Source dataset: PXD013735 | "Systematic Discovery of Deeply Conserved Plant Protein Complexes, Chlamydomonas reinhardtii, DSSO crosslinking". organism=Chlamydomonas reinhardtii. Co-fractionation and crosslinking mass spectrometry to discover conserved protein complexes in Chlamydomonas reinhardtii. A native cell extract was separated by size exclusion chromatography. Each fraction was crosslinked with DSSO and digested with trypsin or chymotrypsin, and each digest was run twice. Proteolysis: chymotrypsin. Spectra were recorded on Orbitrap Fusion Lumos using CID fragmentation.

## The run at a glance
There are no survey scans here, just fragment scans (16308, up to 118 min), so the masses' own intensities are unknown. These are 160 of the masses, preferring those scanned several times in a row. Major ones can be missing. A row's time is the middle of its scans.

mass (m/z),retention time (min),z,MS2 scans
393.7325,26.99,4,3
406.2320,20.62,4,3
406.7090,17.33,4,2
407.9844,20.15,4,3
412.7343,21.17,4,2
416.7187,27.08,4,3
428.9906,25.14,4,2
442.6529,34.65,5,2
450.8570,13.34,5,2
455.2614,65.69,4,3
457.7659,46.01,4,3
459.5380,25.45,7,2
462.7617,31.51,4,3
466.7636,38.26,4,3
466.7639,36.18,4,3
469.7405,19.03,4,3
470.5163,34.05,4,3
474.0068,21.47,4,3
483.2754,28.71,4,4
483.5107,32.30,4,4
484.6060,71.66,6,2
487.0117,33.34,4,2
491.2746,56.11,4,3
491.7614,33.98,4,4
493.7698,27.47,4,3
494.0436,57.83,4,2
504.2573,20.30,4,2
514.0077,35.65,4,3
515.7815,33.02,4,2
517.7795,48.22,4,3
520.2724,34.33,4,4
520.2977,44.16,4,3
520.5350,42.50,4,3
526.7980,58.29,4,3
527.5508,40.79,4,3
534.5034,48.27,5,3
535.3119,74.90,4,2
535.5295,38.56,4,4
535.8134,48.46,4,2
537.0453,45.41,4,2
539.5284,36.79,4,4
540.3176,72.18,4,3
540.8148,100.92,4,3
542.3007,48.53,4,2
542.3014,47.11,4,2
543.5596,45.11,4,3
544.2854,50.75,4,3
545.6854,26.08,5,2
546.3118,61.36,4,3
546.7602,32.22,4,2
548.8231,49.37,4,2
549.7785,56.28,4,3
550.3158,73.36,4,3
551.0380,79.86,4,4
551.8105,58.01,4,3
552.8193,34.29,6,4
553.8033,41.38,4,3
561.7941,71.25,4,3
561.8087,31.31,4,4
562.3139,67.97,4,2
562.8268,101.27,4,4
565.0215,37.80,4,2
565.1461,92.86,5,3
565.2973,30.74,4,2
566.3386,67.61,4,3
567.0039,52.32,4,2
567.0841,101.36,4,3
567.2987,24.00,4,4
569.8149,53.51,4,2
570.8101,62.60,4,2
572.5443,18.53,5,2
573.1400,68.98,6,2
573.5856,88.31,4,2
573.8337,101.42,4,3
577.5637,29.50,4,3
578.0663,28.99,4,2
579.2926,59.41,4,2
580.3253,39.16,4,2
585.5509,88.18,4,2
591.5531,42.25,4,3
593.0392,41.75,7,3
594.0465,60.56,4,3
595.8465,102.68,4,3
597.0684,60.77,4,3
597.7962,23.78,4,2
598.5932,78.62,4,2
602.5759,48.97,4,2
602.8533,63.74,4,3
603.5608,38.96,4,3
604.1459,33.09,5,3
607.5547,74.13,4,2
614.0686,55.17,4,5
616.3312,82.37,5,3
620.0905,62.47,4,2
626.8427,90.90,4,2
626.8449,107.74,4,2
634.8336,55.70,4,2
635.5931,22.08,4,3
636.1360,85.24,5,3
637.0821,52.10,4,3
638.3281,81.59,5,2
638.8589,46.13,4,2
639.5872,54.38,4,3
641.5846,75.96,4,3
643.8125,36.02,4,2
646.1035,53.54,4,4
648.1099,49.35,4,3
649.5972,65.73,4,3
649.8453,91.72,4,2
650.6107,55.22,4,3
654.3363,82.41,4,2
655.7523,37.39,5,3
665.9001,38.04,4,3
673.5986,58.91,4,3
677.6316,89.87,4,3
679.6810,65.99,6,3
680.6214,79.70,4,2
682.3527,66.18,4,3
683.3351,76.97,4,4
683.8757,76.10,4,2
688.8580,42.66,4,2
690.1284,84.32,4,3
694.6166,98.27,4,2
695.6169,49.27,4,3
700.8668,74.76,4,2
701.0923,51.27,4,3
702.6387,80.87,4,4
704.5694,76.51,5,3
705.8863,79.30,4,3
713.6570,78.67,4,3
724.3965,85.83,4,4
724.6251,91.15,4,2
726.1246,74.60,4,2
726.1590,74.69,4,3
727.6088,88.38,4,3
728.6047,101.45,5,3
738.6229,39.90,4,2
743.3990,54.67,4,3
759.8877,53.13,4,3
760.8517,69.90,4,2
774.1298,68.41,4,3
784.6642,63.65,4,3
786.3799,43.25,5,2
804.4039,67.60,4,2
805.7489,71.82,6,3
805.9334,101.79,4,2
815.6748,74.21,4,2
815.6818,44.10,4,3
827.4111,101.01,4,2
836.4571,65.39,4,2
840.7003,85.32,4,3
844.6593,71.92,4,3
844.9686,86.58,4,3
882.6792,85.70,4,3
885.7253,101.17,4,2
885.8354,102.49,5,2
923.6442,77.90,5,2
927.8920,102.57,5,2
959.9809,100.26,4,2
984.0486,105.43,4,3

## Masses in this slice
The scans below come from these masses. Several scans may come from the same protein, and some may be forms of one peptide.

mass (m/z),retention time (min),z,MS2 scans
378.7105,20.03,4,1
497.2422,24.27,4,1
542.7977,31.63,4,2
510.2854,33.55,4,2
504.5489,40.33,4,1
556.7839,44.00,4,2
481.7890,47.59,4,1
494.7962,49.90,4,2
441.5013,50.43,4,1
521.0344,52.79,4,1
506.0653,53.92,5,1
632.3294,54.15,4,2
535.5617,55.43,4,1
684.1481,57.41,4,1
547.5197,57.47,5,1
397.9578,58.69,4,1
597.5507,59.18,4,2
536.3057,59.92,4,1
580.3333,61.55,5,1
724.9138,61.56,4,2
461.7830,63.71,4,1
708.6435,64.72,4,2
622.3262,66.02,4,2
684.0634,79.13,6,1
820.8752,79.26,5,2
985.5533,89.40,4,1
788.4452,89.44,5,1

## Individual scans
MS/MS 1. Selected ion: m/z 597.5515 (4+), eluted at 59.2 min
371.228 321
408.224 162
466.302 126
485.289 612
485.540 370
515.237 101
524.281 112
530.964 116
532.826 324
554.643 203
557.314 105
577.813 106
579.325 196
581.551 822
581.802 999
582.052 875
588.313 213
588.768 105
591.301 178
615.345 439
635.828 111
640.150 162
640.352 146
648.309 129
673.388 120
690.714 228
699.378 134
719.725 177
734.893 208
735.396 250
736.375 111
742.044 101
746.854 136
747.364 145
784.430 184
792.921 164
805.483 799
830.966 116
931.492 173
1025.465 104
Matched peaks: {"y6++": 408.22, "y9++ +IPE": 577.81, "y11++ +KD": 699.38, "y12++ +A": 734.89, "y13++ +V": 784.43, "b4": 515.24, "parent-CH4SO++++": 581.55, "parent-CH4SO++++ isotope": 581.80, "parent-CH4SO++++ 2nd isotope": 582.05, "y12++ isotope": 735.40}
Best match: RWGDM[Oxidation]SAVAKDIPESVRKYY
Assignment confidence: 90%

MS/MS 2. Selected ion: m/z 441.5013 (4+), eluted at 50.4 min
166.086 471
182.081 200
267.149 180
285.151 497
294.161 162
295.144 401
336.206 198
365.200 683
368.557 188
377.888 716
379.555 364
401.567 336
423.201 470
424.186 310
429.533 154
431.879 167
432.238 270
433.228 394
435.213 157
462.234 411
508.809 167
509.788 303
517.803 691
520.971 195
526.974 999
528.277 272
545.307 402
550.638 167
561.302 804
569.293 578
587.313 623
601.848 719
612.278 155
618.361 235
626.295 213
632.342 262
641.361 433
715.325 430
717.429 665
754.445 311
Matched peaks: {"y3 +KEW": 462.23, "y4 +V": 561.30, "y5 +A": 632.34, "y14+++": 550.64, "b9++": 517.80, "b10+++ +P": 377.89, "b11++ +A": 601.85, "b11+++": 401.57, "y11-H2O++": 641.36}
Best match: INHVSEKLIPAVKEW
Assignment confidence: 90%

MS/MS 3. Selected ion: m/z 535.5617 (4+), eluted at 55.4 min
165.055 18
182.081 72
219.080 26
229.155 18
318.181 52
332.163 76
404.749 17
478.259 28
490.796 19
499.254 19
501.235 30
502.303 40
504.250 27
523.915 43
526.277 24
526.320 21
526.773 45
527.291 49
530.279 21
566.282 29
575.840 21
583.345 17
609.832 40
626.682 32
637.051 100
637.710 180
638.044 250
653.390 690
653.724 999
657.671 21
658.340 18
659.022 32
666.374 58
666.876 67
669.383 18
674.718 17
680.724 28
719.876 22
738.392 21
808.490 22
Matched peaks: {"y1 +Y": 182.08, "y10++": 609.83, "y11++ +I": 666.37, "y17+++": 637.71, "y18+++ +E": 680.72, "b8": 808.49, "b8++": 404.75, "b16+++": 583.35, "b18+++ +PL": 653.39, "y17+++ isotope": 638.04, "b18+++ isotope": 653.72, "y11++ isotope": 666.88}
Best match: VEIKAPGIIARQSVREPLY
Assignment confidence: 90%

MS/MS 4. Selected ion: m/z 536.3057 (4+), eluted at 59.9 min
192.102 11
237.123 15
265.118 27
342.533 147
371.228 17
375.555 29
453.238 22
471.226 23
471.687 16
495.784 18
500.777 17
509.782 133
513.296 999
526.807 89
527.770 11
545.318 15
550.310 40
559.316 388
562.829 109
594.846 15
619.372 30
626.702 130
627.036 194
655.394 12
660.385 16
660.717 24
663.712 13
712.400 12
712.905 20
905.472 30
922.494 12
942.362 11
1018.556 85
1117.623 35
Matched peaks: {"y9++": 513.30, "y9+++": 342.53, "y10++ +V": 562.83, "y10+++": 375.56, "y11++ +L": 619.37, "y13++ +DA": 712.40, "y18+++": 626.70, "y19+++ +T": 660.39, "b2 +YT": 265.12, "b9": 905.47, "b9++": 453.24, "b10 +L": 1018.56, "b10++": 509.78, "b11 +V": 1117.62, "b11++": 559.32, "b10-H2O++": 500.78, "b11-H2O++": 550.31, "a2": 237.12, "y18+++ isotope": 627.04, "y19+++ isotope": 660.72, "y13++ isotope": 712.91}
Best match: YTGVKAVDALVPIGRGQREL
Assignment confidence: 90%

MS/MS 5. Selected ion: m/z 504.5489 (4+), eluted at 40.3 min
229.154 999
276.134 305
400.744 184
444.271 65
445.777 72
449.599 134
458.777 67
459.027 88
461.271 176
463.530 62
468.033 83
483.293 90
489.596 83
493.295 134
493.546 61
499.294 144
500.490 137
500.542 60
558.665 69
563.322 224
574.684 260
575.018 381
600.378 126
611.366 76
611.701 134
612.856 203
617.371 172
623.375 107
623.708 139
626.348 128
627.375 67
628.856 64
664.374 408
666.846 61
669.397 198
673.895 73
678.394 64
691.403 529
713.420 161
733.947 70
Matched peaks: {"y5": 678.39, "y7++ +VL": 445.78, "y14+++": 558.67, "b10++": 563.32, "b11++ +V": 612.86, "b12++ +L": 669.40, "b15+++ +KQK": 574.68, "y2-H2O": 276.13, "b15+++ isotope": 575.02}
Best match: VLERGARLTEVLKQKQF
Assignment confidence: 90%

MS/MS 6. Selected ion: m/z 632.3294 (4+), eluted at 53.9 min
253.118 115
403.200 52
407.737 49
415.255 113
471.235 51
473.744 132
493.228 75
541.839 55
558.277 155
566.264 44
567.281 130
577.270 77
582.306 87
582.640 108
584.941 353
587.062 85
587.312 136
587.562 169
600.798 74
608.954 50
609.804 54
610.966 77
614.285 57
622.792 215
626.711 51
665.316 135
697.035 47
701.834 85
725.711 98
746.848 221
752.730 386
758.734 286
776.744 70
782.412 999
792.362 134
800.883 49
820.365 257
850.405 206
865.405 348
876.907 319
Matched peaks: {"y2 +AY": 253.12, "y5 +QSV": 567.28, "b5": 577.27, "b15+++": 582.31, "b19+++": 725.71, "b20+++ +V": 758.73, "b15+++ isotope": 582.64}
Best match: FRDTGKHAVIIYDDLSKQSVAY
Assignment confidence: 60%
Lower-ranked matches: none of these, 40%

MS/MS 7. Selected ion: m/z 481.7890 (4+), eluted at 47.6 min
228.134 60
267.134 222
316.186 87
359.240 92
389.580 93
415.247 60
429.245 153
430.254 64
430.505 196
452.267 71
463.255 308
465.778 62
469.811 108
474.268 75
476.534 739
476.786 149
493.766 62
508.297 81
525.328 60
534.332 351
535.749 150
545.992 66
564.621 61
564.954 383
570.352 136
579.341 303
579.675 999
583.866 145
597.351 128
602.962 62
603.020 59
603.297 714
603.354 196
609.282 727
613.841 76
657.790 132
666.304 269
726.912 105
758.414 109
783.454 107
Matched peaks: {"y3 +IAR": 359.24, "y9++": 469.81, "y10++ +E": 534.33, "y11++ +V": 583.87, "y11+++": 389.58, "y16+++": 570.35, "b7": 758.41, "b8++ +V": 429.25, "b9++ +E": 493.77, "b14++": 726.91, "b15++ +I": 783.45, "y10-H2O++": 525.33}
Best match: TNVRSSLVEIKAPGIIAR
Assignment confidence: 90%

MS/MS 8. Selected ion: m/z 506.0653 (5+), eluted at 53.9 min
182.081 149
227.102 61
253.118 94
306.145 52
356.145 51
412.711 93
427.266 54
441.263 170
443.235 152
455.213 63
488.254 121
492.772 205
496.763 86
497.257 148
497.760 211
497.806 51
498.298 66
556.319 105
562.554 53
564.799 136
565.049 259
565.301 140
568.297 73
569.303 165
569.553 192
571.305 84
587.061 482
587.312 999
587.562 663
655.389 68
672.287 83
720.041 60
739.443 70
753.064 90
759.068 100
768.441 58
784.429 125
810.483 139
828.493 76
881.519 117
Matched peaks: {"y1 +Y": 182.08, "y2 +A": 253.12, "y9-H2O++": 496.76, "y9-NH3++": 497.26, "b7-H2O++": 412.71, "b9-H2O++": 497.76}
Best match: FRDTGKHAVIIYDDLSKQSVAY
Assignment confidence: 60%
Lower-ranked matches: none of these, 40%

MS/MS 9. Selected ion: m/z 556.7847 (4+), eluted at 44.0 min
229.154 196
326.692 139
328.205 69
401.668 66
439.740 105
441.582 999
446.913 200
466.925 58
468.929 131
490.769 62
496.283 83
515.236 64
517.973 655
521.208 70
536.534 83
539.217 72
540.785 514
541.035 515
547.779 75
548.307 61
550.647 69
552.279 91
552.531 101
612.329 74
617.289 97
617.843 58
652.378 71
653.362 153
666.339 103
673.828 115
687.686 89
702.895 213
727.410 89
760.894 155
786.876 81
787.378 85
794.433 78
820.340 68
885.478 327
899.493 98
Against scan 1, the neutral mass is about 163.07 Da lighter. Recurring here: scan 1's b4. Shifted by that mass, divided by the ion's charge: that scan's y6++ to 326.69 (y5++ here), y9++ to 496.28 (y8++ here), y11++ to 617.84 (y10++ here), y12++ to 653.36 (y11++ here), y13++ to 702.90 (y12++ here).
Matched peaks: {"y5": 652.38, "y5++": 326.69, "y7++ +PE": 439.74, "y8++ +I": 496.28, "y10++ +KD": 617.84, "y11++ +A": 653.36, "y12++ +V": 702.90, "y12+++": 468.93, "b4": 515.24, "b7 +M[Oxidation]SA": 820.34, "b11++": 617.29, "b12++ +I": 673.83, "b14++ +PE": 786.88, "b7-H2O++": 401.67, "parent-CH4SO++++": 540.79, "parent-H2O++++": 552.28, "parent-NH3++++": 552.53, "parent-CH4SO++++ isotope": 541.04, "b14++ isotope": 787.38}
Best match: RWGDM[Oxidation]SAVAKDIPESVRKY
Assignment confidence: 90%

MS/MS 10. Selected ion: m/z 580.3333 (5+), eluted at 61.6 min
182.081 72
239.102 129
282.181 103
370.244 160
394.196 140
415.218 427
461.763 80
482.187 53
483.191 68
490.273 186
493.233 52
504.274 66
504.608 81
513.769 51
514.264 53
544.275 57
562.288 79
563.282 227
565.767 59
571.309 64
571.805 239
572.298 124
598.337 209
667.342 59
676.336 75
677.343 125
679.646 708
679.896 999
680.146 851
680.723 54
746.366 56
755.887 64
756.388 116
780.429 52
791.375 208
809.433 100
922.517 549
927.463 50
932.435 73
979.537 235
Matched peaks: none
Best match: unidentified

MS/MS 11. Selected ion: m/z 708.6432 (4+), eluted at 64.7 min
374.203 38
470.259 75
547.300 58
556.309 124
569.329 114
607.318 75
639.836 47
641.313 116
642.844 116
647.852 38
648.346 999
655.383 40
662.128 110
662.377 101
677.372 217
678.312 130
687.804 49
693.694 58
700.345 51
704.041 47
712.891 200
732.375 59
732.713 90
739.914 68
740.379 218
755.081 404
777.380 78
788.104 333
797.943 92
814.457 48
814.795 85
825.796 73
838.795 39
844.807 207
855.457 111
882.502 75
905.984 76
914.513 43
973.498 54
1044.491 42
Matched peaks: {"y10++": 556.31, "y12++ +IE": 677.37, "y13++ +A": 712.89, "y15++ +GL": 797.94, "y16++ +D": 855.46, "y17++ +T": 905.98, "y21+++": 755.08, "y22+++ +V": 788.10, "y23+++ +I": 825.80, "y24+++ +G": 844.81, "y25+++ +L": 882.50, "y25++++": 662.13, "b5": 470.26, "b6 +V": 569.33, "b13++": 647.85, "b15++ +LA": 739.91, "y25++++ isotope": 662.38}
Best match: ADLGIVPQKVTDGLAIEPVRHARVGGY
Assignment confidence: 90%

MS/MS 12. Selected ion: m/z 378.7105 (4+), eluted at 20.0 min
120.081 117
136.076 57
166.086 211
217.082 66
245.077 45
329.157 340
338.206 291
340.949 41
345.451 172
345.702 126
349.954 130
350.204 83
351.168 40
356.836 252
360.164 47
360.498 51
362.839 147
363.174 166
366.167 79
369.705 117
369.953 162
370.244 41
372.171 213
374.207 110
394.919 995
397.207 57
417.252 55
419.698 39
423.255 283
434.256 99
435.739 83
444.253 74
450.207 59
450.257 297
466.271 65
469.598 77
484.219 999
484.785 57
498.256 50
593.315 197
Matched peaks: {"y3 +SKY": 397.21, "y4 +T": 498.26, "y7++ +PKF": 435.74, "y10+++ +LRK": 423.26, "y11+++ +E": 466.27, "y11++++": 349.95, "b2 +DE": 245.08, "b7++": 434.26, "b11+++": 444.25, "b10-NH3++": 593.32, "a2": 217.08, "parent-H2O++++": 374.21, "imm. F": 120.08, "imm. Y": 136.08, "y11++++ isotope": 350.20}
Best match: DELRKPKFTSKY
Assignment confidence: 99%

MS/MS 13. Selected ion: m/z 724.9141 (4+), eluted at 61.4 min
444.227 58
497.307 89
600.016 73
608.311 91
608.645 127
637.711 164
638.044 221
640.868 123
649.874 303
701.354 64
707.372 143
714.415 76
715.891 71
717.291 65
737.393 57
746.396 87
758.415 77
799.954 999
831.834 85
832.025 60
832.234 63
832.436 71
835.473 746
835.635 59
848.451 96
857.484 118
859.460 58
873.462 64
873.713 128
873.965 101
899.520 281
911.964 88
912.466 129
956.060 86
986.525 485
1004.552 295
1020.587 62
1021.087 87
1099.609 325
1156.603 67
Against scan 7, the neutral mass is about 972.50 Da heavier. Shared peaks include that scan's b7. Shifted by that mass, divided by the ion's charge: scan 7's y9++ to 956.06 (y17++ here), y10++ to 1020.59 (y18++ here).
Matched peaks: {"y14++": 799.95, "y15++ +A": 835.47, "y16++ +K": 899.52, "y16+++": 600.02, "y17++ +I": 956.06, "y17+++": 637.71, "y18++ +E": 1020.59, "b7": 758.42, "b8 +V": 857.48, "b9 +E": 986.53, "b10 +I": 1099.61, "b12++ +KA": 649.87, "b12-H2O++": 640.87, "y17+++ isotope": 638.04, "y18++ isotope": 1021.09}
Best match: TNVRSSLVEIKAPGIIARQSVREPLY
Assignment confidence: 60%
Lower-ranked matches: none of these, 40%

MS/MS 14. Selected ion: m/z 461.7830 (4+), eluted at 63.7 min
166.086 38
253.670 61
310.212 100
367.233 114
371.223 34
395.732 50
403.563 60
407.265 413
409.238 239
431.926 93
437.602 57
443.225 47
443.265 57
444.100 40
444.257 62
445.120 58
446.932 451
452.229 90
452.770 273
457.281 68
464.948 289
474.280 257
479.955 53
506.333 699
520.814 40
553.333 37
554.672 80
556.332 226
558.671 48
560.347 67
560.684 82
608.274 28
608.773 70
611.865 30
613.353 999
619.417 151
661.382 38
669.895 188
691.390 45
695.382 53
Matched peaks: {"y1 +F": 166.09, "y3 +KL": 407.27, "y4 +V": 506.33, "y4++": 253.67, "y5 +L": 619.42, "y5++": 310.21, "y6++ +N": 367.23, "y15+++": 558.67, "b10++": 520.81, "b11++ +A": 556.33, "b11+++": 371.22, "b12++ +N": 613.35, "b12+++": 409.24, "b13++ +L": 669.90, "b13+++": 446.93, "b14+++ +V": 479.96, "b16+++ +KL": 560.35, "b13-NH3++": 661.38, "parent-H2O++++": 457.28, "int RSTV": 444.26, "b16+++ isotope": 560.68}
Best match: VAIGQKRSTVANLVKLF
Assignment confidence: 90%

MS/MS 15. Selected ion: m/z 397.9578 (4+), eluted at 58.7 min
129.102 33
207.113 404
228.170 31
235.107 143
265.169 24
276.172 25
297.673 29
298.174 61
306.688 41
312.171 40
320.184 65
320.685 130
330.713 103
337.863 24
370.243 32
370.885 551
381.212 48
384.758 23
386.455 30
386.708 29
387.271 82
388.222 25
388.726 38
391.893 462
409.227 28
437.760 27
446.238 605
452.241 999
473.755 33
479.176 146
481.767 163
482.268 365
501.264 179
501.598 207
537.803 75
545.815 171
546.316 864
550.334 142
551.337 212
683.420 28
Matched peaks: {"y5++": 330.71, "y6++ +D": 388.22, "y7++ +V": 437.76, "y8+++ +H": 337.86, "y9+++ +V": 370.89, "y10+++ +D": 409.23, "y11+++ +E": 452.24, "y12+++ +F": 501.26, "b2 +SF": 235.11, "b4 +ED": 479.18, "a2": 207.11, "y12+++ isotope": 501.60}
Best match: SFEDVHVDFPKRL
Assignment confidence: 99%

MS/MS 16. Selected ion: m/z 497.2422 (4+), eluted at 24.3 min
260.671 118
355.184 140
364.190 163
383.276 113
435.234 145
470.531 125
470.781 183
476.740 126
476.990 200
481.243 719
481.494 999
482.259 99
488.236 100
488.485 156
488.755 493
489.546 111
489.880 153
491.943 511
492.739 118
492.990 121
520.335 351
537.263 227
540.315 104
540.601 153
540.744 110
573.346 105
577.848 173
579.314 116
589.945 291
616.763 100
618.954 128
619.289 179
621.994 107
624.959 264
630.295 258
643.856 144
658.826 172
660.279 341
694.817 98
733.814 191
Matched peaks: {"y6++": 364.19, "y11++": 616.76, "y12++ +S": 660.28, "y13++ +F": 733.81, "y13+++": 489.55, "b3 +RLI": 383.28, "b4 +H": 520.34, "b4++": 260.67, "b7++ +FSD": 435.23, "b9++ +M[Oxidation]G": 537.26, "b11++ +AD": 630.30, "b12++ +E": 694.82, "b15+++ +NHK": 589.95, "b16+++ +S": 618.95, "y6-H2O++": 355.18, "parent-CH4SO++++": 481.24, "parent-H2O++++": 492.74, "parent-NH3++++": 492.99, "parent-CH4SO++++ isotope": 481.49, "y13+++ isotope": 489.88, "b16+++ isotope": 619.29}
Best match: RLIHFSDM[Oxidation]GADENHKSL
Assignment confidence: 99%

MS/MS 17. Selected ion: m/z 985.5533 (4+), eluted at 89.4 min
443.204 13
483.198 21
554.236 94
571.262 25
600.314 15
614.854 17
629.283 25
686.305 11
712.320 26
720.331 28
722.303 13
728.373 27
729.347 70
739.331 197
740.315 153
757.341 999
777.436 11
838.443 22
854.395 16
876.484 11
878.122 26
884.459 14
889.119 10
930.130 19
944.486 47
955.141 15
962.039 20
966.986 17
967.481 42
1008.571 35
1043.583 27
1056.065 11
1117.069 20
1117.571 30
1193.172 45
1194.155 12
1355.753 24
Matched peaks: {"y10": 1043.58, "y12++ +GK": 614.85, "y15++ +PID": 777.44, "y19++": 962.04, "b20++": 1008.57, "b24++": 1193.17, "b27++ +PID": 1355.75}
Best match: RTGQIVNVPVGPGTLGRVVDALGQPIDGKGPLTNVRSSL picked at isotope +1
Assignment confidence: 60%
Lower-ranked matches: none of these, 40%

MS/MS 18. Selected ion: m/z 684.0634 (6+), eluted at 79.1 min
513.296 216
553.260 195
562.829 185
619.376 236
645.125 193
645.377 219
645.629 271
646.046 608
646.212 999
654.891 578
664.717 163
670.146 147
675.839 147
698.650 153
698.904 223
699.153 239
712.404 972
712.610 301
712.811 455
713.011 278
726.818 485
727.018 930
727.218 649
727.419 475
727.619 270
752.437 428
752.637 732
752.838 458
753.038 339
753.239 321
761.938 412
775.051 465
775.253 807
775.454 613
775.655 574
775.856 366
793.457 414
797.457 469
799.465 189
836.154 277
Compared with scan 4, the neutral mass is about 1957.14 Da heavier. Shared peaks include that scan's y9++, y10++, y11++ and y13++.
Matched peaks: {"y9++": 513.30, "y10++ +V": 562.83, "y11++ +L": 619.38, "y12++ +A": 654.89, "y13++ +D": 712.40, "y14++ +V": 761.94, "y15++ +A": 797.46, "y21+++": 752.44, "y36^6": 646.05, "b22+++": 793.46, "b23+++ +K": 836.15, "y36^6 isotope": 646.21}
Best match: VEIKAPGIIARQSVREPLYTGVKAVDALVPIGRGQREL
Assignment confidence: 60%
Lower-ranked matches: none of these, 40%

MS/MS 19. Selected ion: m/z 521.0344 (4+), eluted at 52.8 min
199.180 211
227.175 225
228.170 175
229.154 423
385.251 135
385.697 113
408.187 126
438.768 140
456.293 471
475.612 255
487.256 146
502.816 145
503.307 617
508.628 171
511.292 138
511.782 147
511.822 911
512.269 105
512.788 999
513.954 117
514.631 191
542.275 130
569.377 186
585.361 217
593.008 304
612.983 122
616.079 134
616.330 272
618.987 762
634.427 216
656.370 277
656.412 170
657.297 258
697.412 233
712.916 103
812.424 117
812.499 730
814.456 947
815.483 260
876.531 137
Matched peaks: {"y4": 542.28, "y5 +D": 657.30, "y6++ +L": 385.70, "y17+++": 618.99, "b2 +II": 227.18, "b13++": 656.37, "b14++ +L": 712.92, "b14+++": 475.61, "b15+++ +D": 513.95, "a2": 199.18}
Best match: IIGDRQTGKTAVALDC[Carbamidomethyl]ILH
Assignment confidence: 60%
Lower-ranked matches: none of these, 40%

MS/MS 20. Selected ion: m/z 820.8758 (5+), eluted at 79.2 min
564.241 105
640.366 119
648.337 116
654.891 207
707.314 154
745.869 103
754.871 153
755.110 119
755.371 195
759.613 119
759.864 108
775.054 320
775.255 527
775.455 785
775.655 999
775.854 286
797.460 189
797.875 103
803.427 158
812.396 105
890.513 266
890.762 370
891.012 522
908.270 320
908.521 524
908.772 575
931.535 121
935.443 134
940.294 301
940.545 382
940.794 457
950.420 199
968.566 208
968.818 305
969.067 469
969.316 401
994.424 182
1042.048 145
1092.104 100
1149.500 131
Matched peaks: {"y12++": 654.89, "y15++ +AVD": 797.46, "y36^5": 775.05, "y36^5 isotope": 775.26, "y36^5 2nd isotope": 775.46, "y36^5 3rd isotope": 775.66}
Best match: VEIKAPGIIARQSVREPLYTGVKAVDALVPIGRGQREL picked at isotope +1
Assignment confidence: 60%
Lower-ranked matches: none of these, 40%

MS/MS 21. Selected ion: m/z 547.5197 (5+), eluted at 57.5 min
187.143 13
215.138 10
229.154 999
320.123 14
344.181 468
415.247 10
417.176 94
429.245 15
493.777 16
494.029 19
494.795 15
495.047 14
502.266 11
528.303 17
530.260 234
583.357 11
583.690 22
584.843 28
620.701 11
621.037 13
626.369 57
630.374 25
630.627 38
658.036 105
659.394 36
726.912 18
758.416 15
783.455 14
Compared with scan 7, the neutral mass is about 809.44 Da heavier. Recurring here: that scan's b7, b8++, b14++ and b15++. Moved by the same mass, divided by the ion's charge: that scan's y11+++ to 659.39 (y18+++ here).
Matched peaks: {"y2 +PL": 229.15, "y9++": 528.30, "y10++ +I": 584.84, "y16+++": 583.36, "y17+++ +E": 626.37, "y18+++ +V": 659.39, "b7": 758.42, "b8++ +V": 429.25, "b14++": 726.91, "b15++ +I": 783.46, "y16+++ isotope": 583.69}
Best match: TNVRSSLVEIKAPGIIARQSVREPL
Assignment confidence: 90%

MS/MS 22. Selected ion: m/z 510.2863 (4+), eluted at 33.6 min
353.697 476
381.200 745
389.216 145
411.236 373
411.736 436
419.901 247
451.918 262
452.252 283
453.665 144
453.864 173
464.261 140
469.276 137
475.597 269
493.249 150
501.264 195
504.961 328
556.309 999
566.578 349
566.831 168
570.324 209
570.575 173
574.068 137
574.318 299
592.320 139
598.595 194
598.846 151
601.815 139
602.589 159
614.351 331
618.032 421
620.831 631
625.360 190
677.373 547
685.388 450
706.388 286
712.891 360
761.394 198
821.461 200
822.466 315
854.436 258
Relative to scan 11, this peptide measures about 793.43 Da lighter. Recurring here: that scan's y10++, y12++ and y13++.
Matched peaks: {"y10++": 556.31, "y11++ +E": 620.83, "y12++ +I": 677.37, "y12+++": 451.92, "y13++ +A": 712.89, "y13+++": 475.60, "b5": 501.26, "b6 +L": 614.35, "b7 +A": 685.39, "b9++ +IE": 464.26, "b15++": 822.47, "y12+++ isotope": 452.25}
Best match: KVTDGLAIEPVRHARVGGY
Assignment confidence: 90%

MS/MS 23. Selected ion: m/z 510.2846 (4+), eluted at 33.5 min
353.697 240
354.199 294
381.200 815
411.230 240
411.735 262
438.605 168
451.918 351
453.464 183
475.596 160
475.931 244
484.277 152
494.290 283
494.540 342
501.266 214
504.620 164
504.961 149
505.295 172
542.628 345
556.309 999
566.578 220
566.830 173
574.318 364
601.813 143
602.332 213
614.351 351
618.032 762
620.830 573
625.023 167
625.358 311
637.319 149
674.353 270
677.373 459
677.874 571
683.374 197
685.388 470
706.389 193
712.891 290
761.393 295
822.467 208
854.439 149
The same precursor as scan 22 and at about the same time. The peaks in common include that scan's b7, b15++, y10++, y11++, y12++, y12+++, y13++ and y13+++.
Matched peaks: {"y10++": 556.31, "y11++ +E": 620.83, "y12++ +I": 677.37, "y12+++": 451.92, "y13++ +A": 712.89, "y13+++": 475.60, "b5": 501.27, "b6 +L": 614.35, "b7 +A": 685.39, "b15++": 822.47, "y13+++ isotope": 475.93, "y12++ isotope": 677.87}
Best match: KVTDGLAIEPVRHARVGGY
Assignment confidence: 90%

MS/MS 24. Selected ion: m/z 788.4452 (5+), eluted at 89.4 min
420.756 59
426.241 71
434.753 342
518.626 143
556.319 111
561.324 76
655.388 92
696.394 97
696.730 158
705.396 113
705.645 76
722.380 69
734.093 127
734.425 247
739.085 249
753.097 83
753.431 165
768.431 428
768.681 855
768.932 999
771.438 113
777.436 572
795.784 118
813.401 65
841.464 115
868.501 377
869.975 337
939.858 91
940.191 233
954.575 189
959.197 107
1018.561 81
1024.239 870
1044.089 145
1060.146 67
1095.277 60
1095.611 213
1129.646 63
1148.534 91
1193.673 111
Matched peaks: {"y15++": 777.44, "y15+++": 518.63, "y16++ +Q": 841.46, "y17++ +G": 869.98, "y28+++": 939.86, "y31+++ +PVG": 1024.24, "y33+++ +NV": 1095.28, "b5": 556.32, "b6 +V": 655.39, "b8 +NV": 868.50, "b8++": 434.75, "b11++ +PVG": 561.32, "b21++": 1044.09, "b21+++": 696.39, "b22+++ +L": 734.09, "b23+++ +G": 753.10, "b24+++ +Q": 795.78, "y15-H2O++": 768.43, "b8-NH3++": 426.24, "b21+++ isotope": 696.73, "b22+++ isotope": 734.43, "b23+++ isotope": 753.43, "y28+++ isotope": 940.19, "y33+++ isotope": 1095.61}
Best match: RTGQIVNVPVGPGTLGRVVDALGQPIDGKGPLTNVRSSL
Assignment confidence: 60%
Lower-ranked matches: none of these, 40%

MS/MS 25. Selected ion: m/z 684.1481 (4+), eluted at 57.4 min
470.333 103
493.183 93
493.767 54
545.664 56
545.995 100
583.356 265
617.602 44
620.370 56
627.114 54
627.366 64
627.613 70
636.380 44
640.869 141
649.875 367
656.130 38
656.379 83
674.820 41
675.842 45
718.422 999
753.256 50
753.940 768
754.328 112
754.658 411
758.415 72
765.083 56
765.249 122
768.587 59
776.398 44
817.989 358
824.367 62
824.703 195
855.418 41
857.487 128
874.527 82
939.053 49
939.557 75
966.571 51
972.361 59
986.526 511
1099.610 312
Relative to scan 7, this peptide measures about 809.44 Da heavier. The peaks in common include scan 7's b7 and b9++. Shifted by that mass, divided by the ion's charge: scan 7's y9++ to 874.53 (y16++ here), y10++ to 939.05 (y17++ here).
Matched peaks: {"y13++": 718.42, "y14++ +A": 753.94, "y15++ +K": 817.99, "y15+++": 545.66, "y16++ +I": 874.53, "y16+++": 583.36, "y17++ +E": 939.05, "b7": 758.42, "b8 +V": 857.49, "b9 +E": 986.53, "b9++": 493.77, "b10 +I": 1099.61, "b12++ +KA": 649.88, "b12-H2O++": 640.87, "y15+++ isotope": 546.00, "y17++ isotope": 939.56}
Best match: TNVRSSLVEIKAPGIIARQSVREPL
Assignment confidence: 90%

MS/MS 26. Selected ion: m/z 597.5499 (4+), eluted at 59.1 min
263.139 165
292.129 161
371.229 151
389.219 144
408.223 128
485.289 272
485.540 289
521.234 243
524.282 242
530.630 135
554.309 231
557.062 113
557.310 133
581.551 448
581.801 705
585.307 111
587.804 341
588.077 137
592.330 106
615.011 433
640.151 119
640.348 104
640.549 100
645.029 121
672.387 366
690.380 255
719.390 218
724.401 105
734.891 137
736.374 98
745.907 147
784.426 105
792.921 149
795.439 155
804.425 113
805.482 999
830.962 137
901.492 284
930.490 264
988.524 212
The same precursor as scan 1 and at about the same time. The peaks in common include that scan's y6++, y12++ and y13++.
Matched peaks: {"y6++": 408.22, "y12++": 734.89, "y13++ +V": 784.43, "y11-H2O++": 690.38, "parent-CH4SO++++": 581.55, "parent-CH4SO++++ isotope": 581.80}
Best match: RWGDM[Oxidation]SAVAKDIPESVRKYY
Assignment confidence: 60%
Lower-ranked matches: none of these, 40%

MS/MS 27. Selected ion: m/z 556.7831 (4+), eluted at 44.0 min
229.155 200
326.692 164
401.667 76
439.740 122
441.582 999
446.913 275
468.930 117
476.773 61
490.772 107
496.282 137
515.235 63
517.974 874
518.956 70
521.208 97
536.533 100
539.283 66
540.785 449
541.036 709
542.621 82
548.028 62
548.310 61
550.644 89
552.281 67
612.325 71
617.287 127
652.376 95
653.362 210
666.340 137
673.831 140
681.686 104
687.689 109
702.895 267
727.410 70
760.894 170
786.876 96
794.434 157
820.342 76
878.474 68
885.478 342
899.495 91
The same precursor as scan 9 and at about the same time. Shared peaks include that scan's b14++, y5, y5++, y7++, y8++, y11++, y12++ and y12+++.
Matched peaks: {"y5": 652.38, "y5++": 326.69, "y7 +PE": 878.47, "y7++": 439.74, "y8++ +I": 496.28, "y11++ +AKD": 653.36, "y12++ +V": 702.90, "y12+++": 468.93, "b4": 515.24, "b7 +M[Oxidation]SA": 820.34, "b11++": 617.29, "b12++ +I": 673.83, "b14++ +PE": 786.88, "b18+++": 681.69, "b7-H2O++": 401.67, "parent-CH4SO++++": 540.79, "parent-H2O++++": 552.28, "parent-CH4SO++++ isotope": 541.04}
Best match: RWGDM[Oxidation]SAVAKDIPESVRKY
Assignment confidence: 90%

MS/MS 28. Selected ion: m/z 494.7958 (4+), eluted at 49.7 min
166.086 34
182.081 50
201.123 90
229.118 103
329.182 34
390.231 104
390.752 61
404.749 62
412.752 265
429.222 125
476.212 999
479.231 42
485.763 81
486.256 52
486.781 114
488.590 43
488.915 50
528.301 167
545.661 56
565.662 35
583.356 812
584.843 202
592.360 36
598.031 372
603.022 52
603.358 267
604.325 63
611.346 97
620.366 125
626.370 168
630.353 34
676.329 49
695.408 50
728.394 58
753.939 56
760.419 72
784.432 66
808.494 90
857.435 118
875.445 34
Compared with scan 3, this peptide measures about 163.06 Da lighter. Shared peaks include that scan's b8 and b8++. Moved by the same mass, divided by the ion's charge: that scan's y10++ to 528.30 (y9++ here), y11++ to 584.84 (y10++ here), y18+++ to 626.37 (y17+++ here).
Matched peaks: {"y9++": 528.30, "y10++ +I": 584.84, "y10+++": 390.23, "y14++": 753.94, "y15+++ +K": 545.66, "y17+++ +EI": 626.37, "b2 +VE": 229.12, "b7": 695.41, "b8 +I": 808.49, "b8++": 404.75, "a2": 201.12}
Best match: VEIKAPGIIARQSVREPL
Assignment confidence: 90%

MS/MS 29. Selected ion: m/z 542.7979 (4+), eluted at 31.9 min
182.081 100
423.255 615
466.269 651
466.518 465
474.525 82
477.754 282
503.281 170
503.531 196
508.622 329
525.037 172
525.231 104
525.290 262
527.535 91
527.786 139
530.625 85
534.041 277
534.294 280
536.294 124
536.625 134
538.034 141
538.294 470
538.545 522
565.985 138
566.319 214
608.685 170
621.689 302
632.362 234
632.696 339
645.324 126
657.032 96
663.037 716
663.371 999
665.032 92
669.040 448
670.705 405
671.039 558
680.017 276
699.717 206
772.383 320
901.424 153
Against scan 12, this peptide measures about 656.35 Da heavier. Recurring here: that scan's y10+++ and y11+++. Shifted by that mass, divided by the ion's charge: that scan's b2 to 901.42 (b9 here), b11+++ to 663.04 (b18+++ here).
Matched peaks: {"y1 +Y": 182.08, "y5": 645.32, "y10+++": 423.26, "y11+++ +E": 466.27, "y14+++ +ALD": 565.99, "y15+++ +K": 608.69, "y16+++ +A": 632.36, "y16++++": 474.53, "y17+++ +D": 670.71, "y17++++": 503.28, "y18+++ +S": 699.72, "y18++++": 525.04, "b8": 772.38, "b9 +E": 901.42, "b14+++": 508.62, "b18+++": 663.04, "parent-H2O++++": 538.29, "parent-NH3++++": 538.55, "y17++++ isotope": 503.53, "y18++++ isotope": 525.29, "y14+++ isotope": 566.32, "y16+++ isotope": 632.70, "b18+++ isotope": 663.37, "y17+++ isotope": 671.04}
Best match: ASDAKALDELRKPKFTSKY
Assignment confidence: 99%

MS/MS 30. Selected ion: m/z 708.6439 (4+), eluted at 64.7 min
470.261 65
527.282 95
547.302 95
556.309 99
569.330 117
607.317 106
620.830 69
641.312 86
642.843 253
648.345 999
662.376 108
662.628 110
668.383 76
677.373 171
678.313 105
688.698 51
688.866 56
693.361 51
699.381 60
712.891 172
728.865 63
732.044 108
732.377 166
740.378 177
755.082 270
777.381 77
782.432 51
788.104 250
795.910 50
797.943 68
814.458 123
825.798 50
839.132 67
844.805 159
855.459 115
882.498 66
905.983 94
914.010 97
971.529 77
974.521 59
The same precursor as scan 11 and at about the same time. Shared peaks include that scan's y15++, y16++, y17++, y21+++, y22+++, y23+++, y24+++ and y25+++.
Matched peaks: {"y10++": 556.31, "y11++ +E": 620.83, "y12++ +I": 677.37, "y13++ +A": 712.89, "y15++ +GL": 797.94, "y16++ +D": 855.46, "y17++ +T": 905.98, "y21+++": 755.08, "y22+++ +V": 788.10, "y23+++ +I": 825.80, "y24+++ +G": 844.81, "y25+++ +L": 882.50, "b5": 470.26, "b6 +V": 569.33}
Best match: ADLGIVPQKVTDGLAIEPVRHARVGGY
Assignment confidence: 90%

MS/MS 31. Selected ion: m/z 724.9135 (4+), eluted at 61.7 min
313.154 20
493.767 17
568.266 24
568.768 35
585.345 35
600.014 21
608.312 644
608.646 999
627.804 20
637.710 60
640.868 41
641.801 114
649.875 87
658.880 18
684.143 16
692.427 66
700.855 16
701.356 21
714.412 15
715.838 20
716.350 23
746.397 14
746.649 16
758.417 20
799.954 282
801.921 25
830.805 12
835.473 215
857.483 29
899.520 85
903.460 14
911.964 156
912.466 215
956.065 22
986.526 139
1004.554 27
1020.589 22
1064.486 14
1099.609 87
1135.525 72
Against scan 25, the neutral mass is about 163.06 Da heavier. Recurring here: scan 25's b7, b8, b9, b9++, b10 and b12++. Shifted by that mass, divided by the ion's charge: scan 25's y13++ to 799.95 (y14++ here), y14++ to 835.47 (y15++ here), y15++ to 899.52 (y16++ here), y15+++ to 600.01 (y16+++ here), y16++ to 956.07 (y17++ here).
Matched peaks: {"y14++": 799.95, "y15++ +A": 835.47, "y16++ +K": 899.52, "y16+++": 600.01, "y17++ +I": 956.07, "y17+++": 637.71, "y18++ +E": 1020.59, "b7": 758.42, "b8 +V": 857.48, "b9 +E": 986.53, "b9++": 493.77, "b10 +I": 1099.61, "b12++ +KA": 649.88, "b12-H2O++": 640.87}
Best match: TNVRSSLVEIKAPGIIARQSVREPLY
Assignment confidence: 60%
Lower-ranked matches: none of these, 40%

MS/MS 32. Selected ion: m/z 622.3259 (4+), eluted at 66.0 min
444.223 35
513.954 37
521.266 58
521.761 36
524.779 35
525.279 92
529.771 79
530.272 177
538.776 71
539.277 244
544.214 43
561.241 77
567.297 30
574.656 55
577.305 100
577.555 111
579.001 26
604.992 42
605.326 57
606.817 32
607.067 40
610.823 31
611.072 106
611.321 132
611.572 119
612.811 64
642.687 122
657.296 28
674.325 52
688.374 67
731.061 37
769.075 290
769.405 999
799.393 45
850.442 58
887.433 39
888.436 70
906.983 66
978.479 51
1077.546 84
Matched peaks: {"y4": 561.24, "y5 +L": 674.33, "b15+++": 513.95, "b16++ +C[Carbamidomethyl]": 850.44, "b16+++": 567.30, "b17++ +I": 906.98, "b17+++": 604.99, "b18+++ +L": 642.69, "b19+++ +H": 688.37, "b20+++ +Q": 731.06, "b21+++ +N": 769.08, "y4-NH3": 544.21, "y5-NH3": 657.30, "b17+++ isotope": 605.33}
Best match: IIGDRQTGKTAVALDC[Carbamidomethyl]ILHQNY
Assignment confidence: 90%

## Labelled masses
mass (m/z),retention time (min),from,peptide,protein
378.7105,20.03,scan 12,DELRKPKFTSKY,atpA
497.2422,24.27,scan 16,RLIHFSDM[Oxidation]GADENHKSL,Putative NADH:ubiquinone oxidoreductase 39 kDa subunit (Q6V506)
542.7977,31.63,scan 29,ASDAKALDELRKPKFTSKY,atpA
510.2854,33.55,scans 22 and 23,KVTDGLAIEPVRHARVGGY,Putative NADH:ubiquinone oxidoreductase 39 kDa subunit (Q6V506)
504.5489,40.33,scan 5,VLERGARLTEVLKQKQF,atpA
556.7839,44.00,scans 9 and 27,RWGDM[Oxidation]SAVAKDIPESVRKY,Putative NADH:ubiquinone oxidoreductase 39 kDa subunit (Q6V506)
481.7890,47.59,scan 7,TNVRSSLVEIKAPGIIAR,atpA
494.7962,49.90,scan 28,VEIKAPGIIARQSVREPL,atpA
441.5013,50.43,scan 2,INHVSEKLIPAVKEW,atpA
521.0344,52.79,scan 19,IIGDRQTGKTAVALDC[Carbamidomethyl]ILH (uncertain),"atpA, if the peptide is right"
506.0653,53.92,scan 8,FRDTGKHAVIIYDDLSKQSVAY (uncertain),"atpA, if the peptide is right"
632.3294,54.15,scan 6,FRDTGKHAVIIYDDLSKQSVAY (uncertain),"atpA, if the peptide is right"
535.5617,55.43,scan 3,VEIKAPGIIARQSVREPLY,atpA
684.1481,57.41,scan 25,TNVRSSLVEIKAPGIIARQSVREPL,atpA
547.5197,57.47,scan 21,TNVRSSLVEIKAPGIIARQSVREPL,atpA
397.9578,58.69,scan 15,SFEDVHVDFPKRL,Putative NADH:ubiquinone oxidoreductase 39 kDa subunit (Q6V506)
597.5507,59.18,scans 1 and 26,RWGDM[Oxidation]SAVAKDIPESVRKYY,Putative NADH:ubiquinone oxidoreductase 39 kDa subunit (Q6V506)
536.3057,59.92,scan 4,YTGVKAVDALVPIGRGQREL,atpA
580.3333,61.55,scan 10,unlabelled,-
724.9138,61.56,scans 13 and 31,TNVRSSLVEIKAPGIIARQSVREPLY (uncertain),"atpA, if the peptide is right"
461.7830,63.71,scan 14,VAIGQKRSTVANLVKLF,atpA
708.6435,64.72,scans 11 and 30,ADLGIVPQKVTDGLAIEPVRHARVGGY,Putative NADH:ubiquinone oxidoreductase 39 kDa subunit (Q6V506)
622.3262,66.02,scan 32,IIGDRQTGKTAVALDC[Carbamidomethyl]ILHQNY,atpA
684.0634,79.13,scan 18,VEIKAPGIIARQSVREPLYTGVKAVDALVPIGRGQREL (uncertain),"atpA, if the peptide is right"
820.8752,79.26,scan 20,VEIKAPGIIARQSVREPLYTGVKAVDALVPIGRGQREL picked at isotope +1 (uncertain),"atpA, if the peptide is right"
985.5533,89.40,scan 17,RTGQIVNVPVGPGTLGRVVDALGQPIDGKGPLTNVRSSL picked at isotope +1 (uncertain),"atpA, if the peptide is right"
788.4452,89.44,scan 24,RTGQIVNVPVGPGTLGRVVDALGQPIDGKGPLTNVRSSL (uncertain),"atpA, if the peptide is right"

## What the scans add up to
- Scans 1, 9, 11, 15, 16, 22, 23, 27 and 30: 6 peptides of Putative NADH:ubiquinone oxidoreductase 39 kDa subunit (CHLRE_10g434450v5, Q6V506). These scans cover residues 141-153, 165-181 and 347-393 of its 397 residues. Scan 26 may belong here too.
- Scans 2, 3, 4, 5, 7, 12, 14, 21, 25, 28, 29 and 32: 11 peptides of ATP synthase subunit alpha (atpA, Q96550). These scans cover residues 46-64, 66-80, 185-251, 267-283 and 480-496 of its 569 residues. Scans 6, 8, 13, 17, 18, 19, 20, 24 and 31 may belong here too.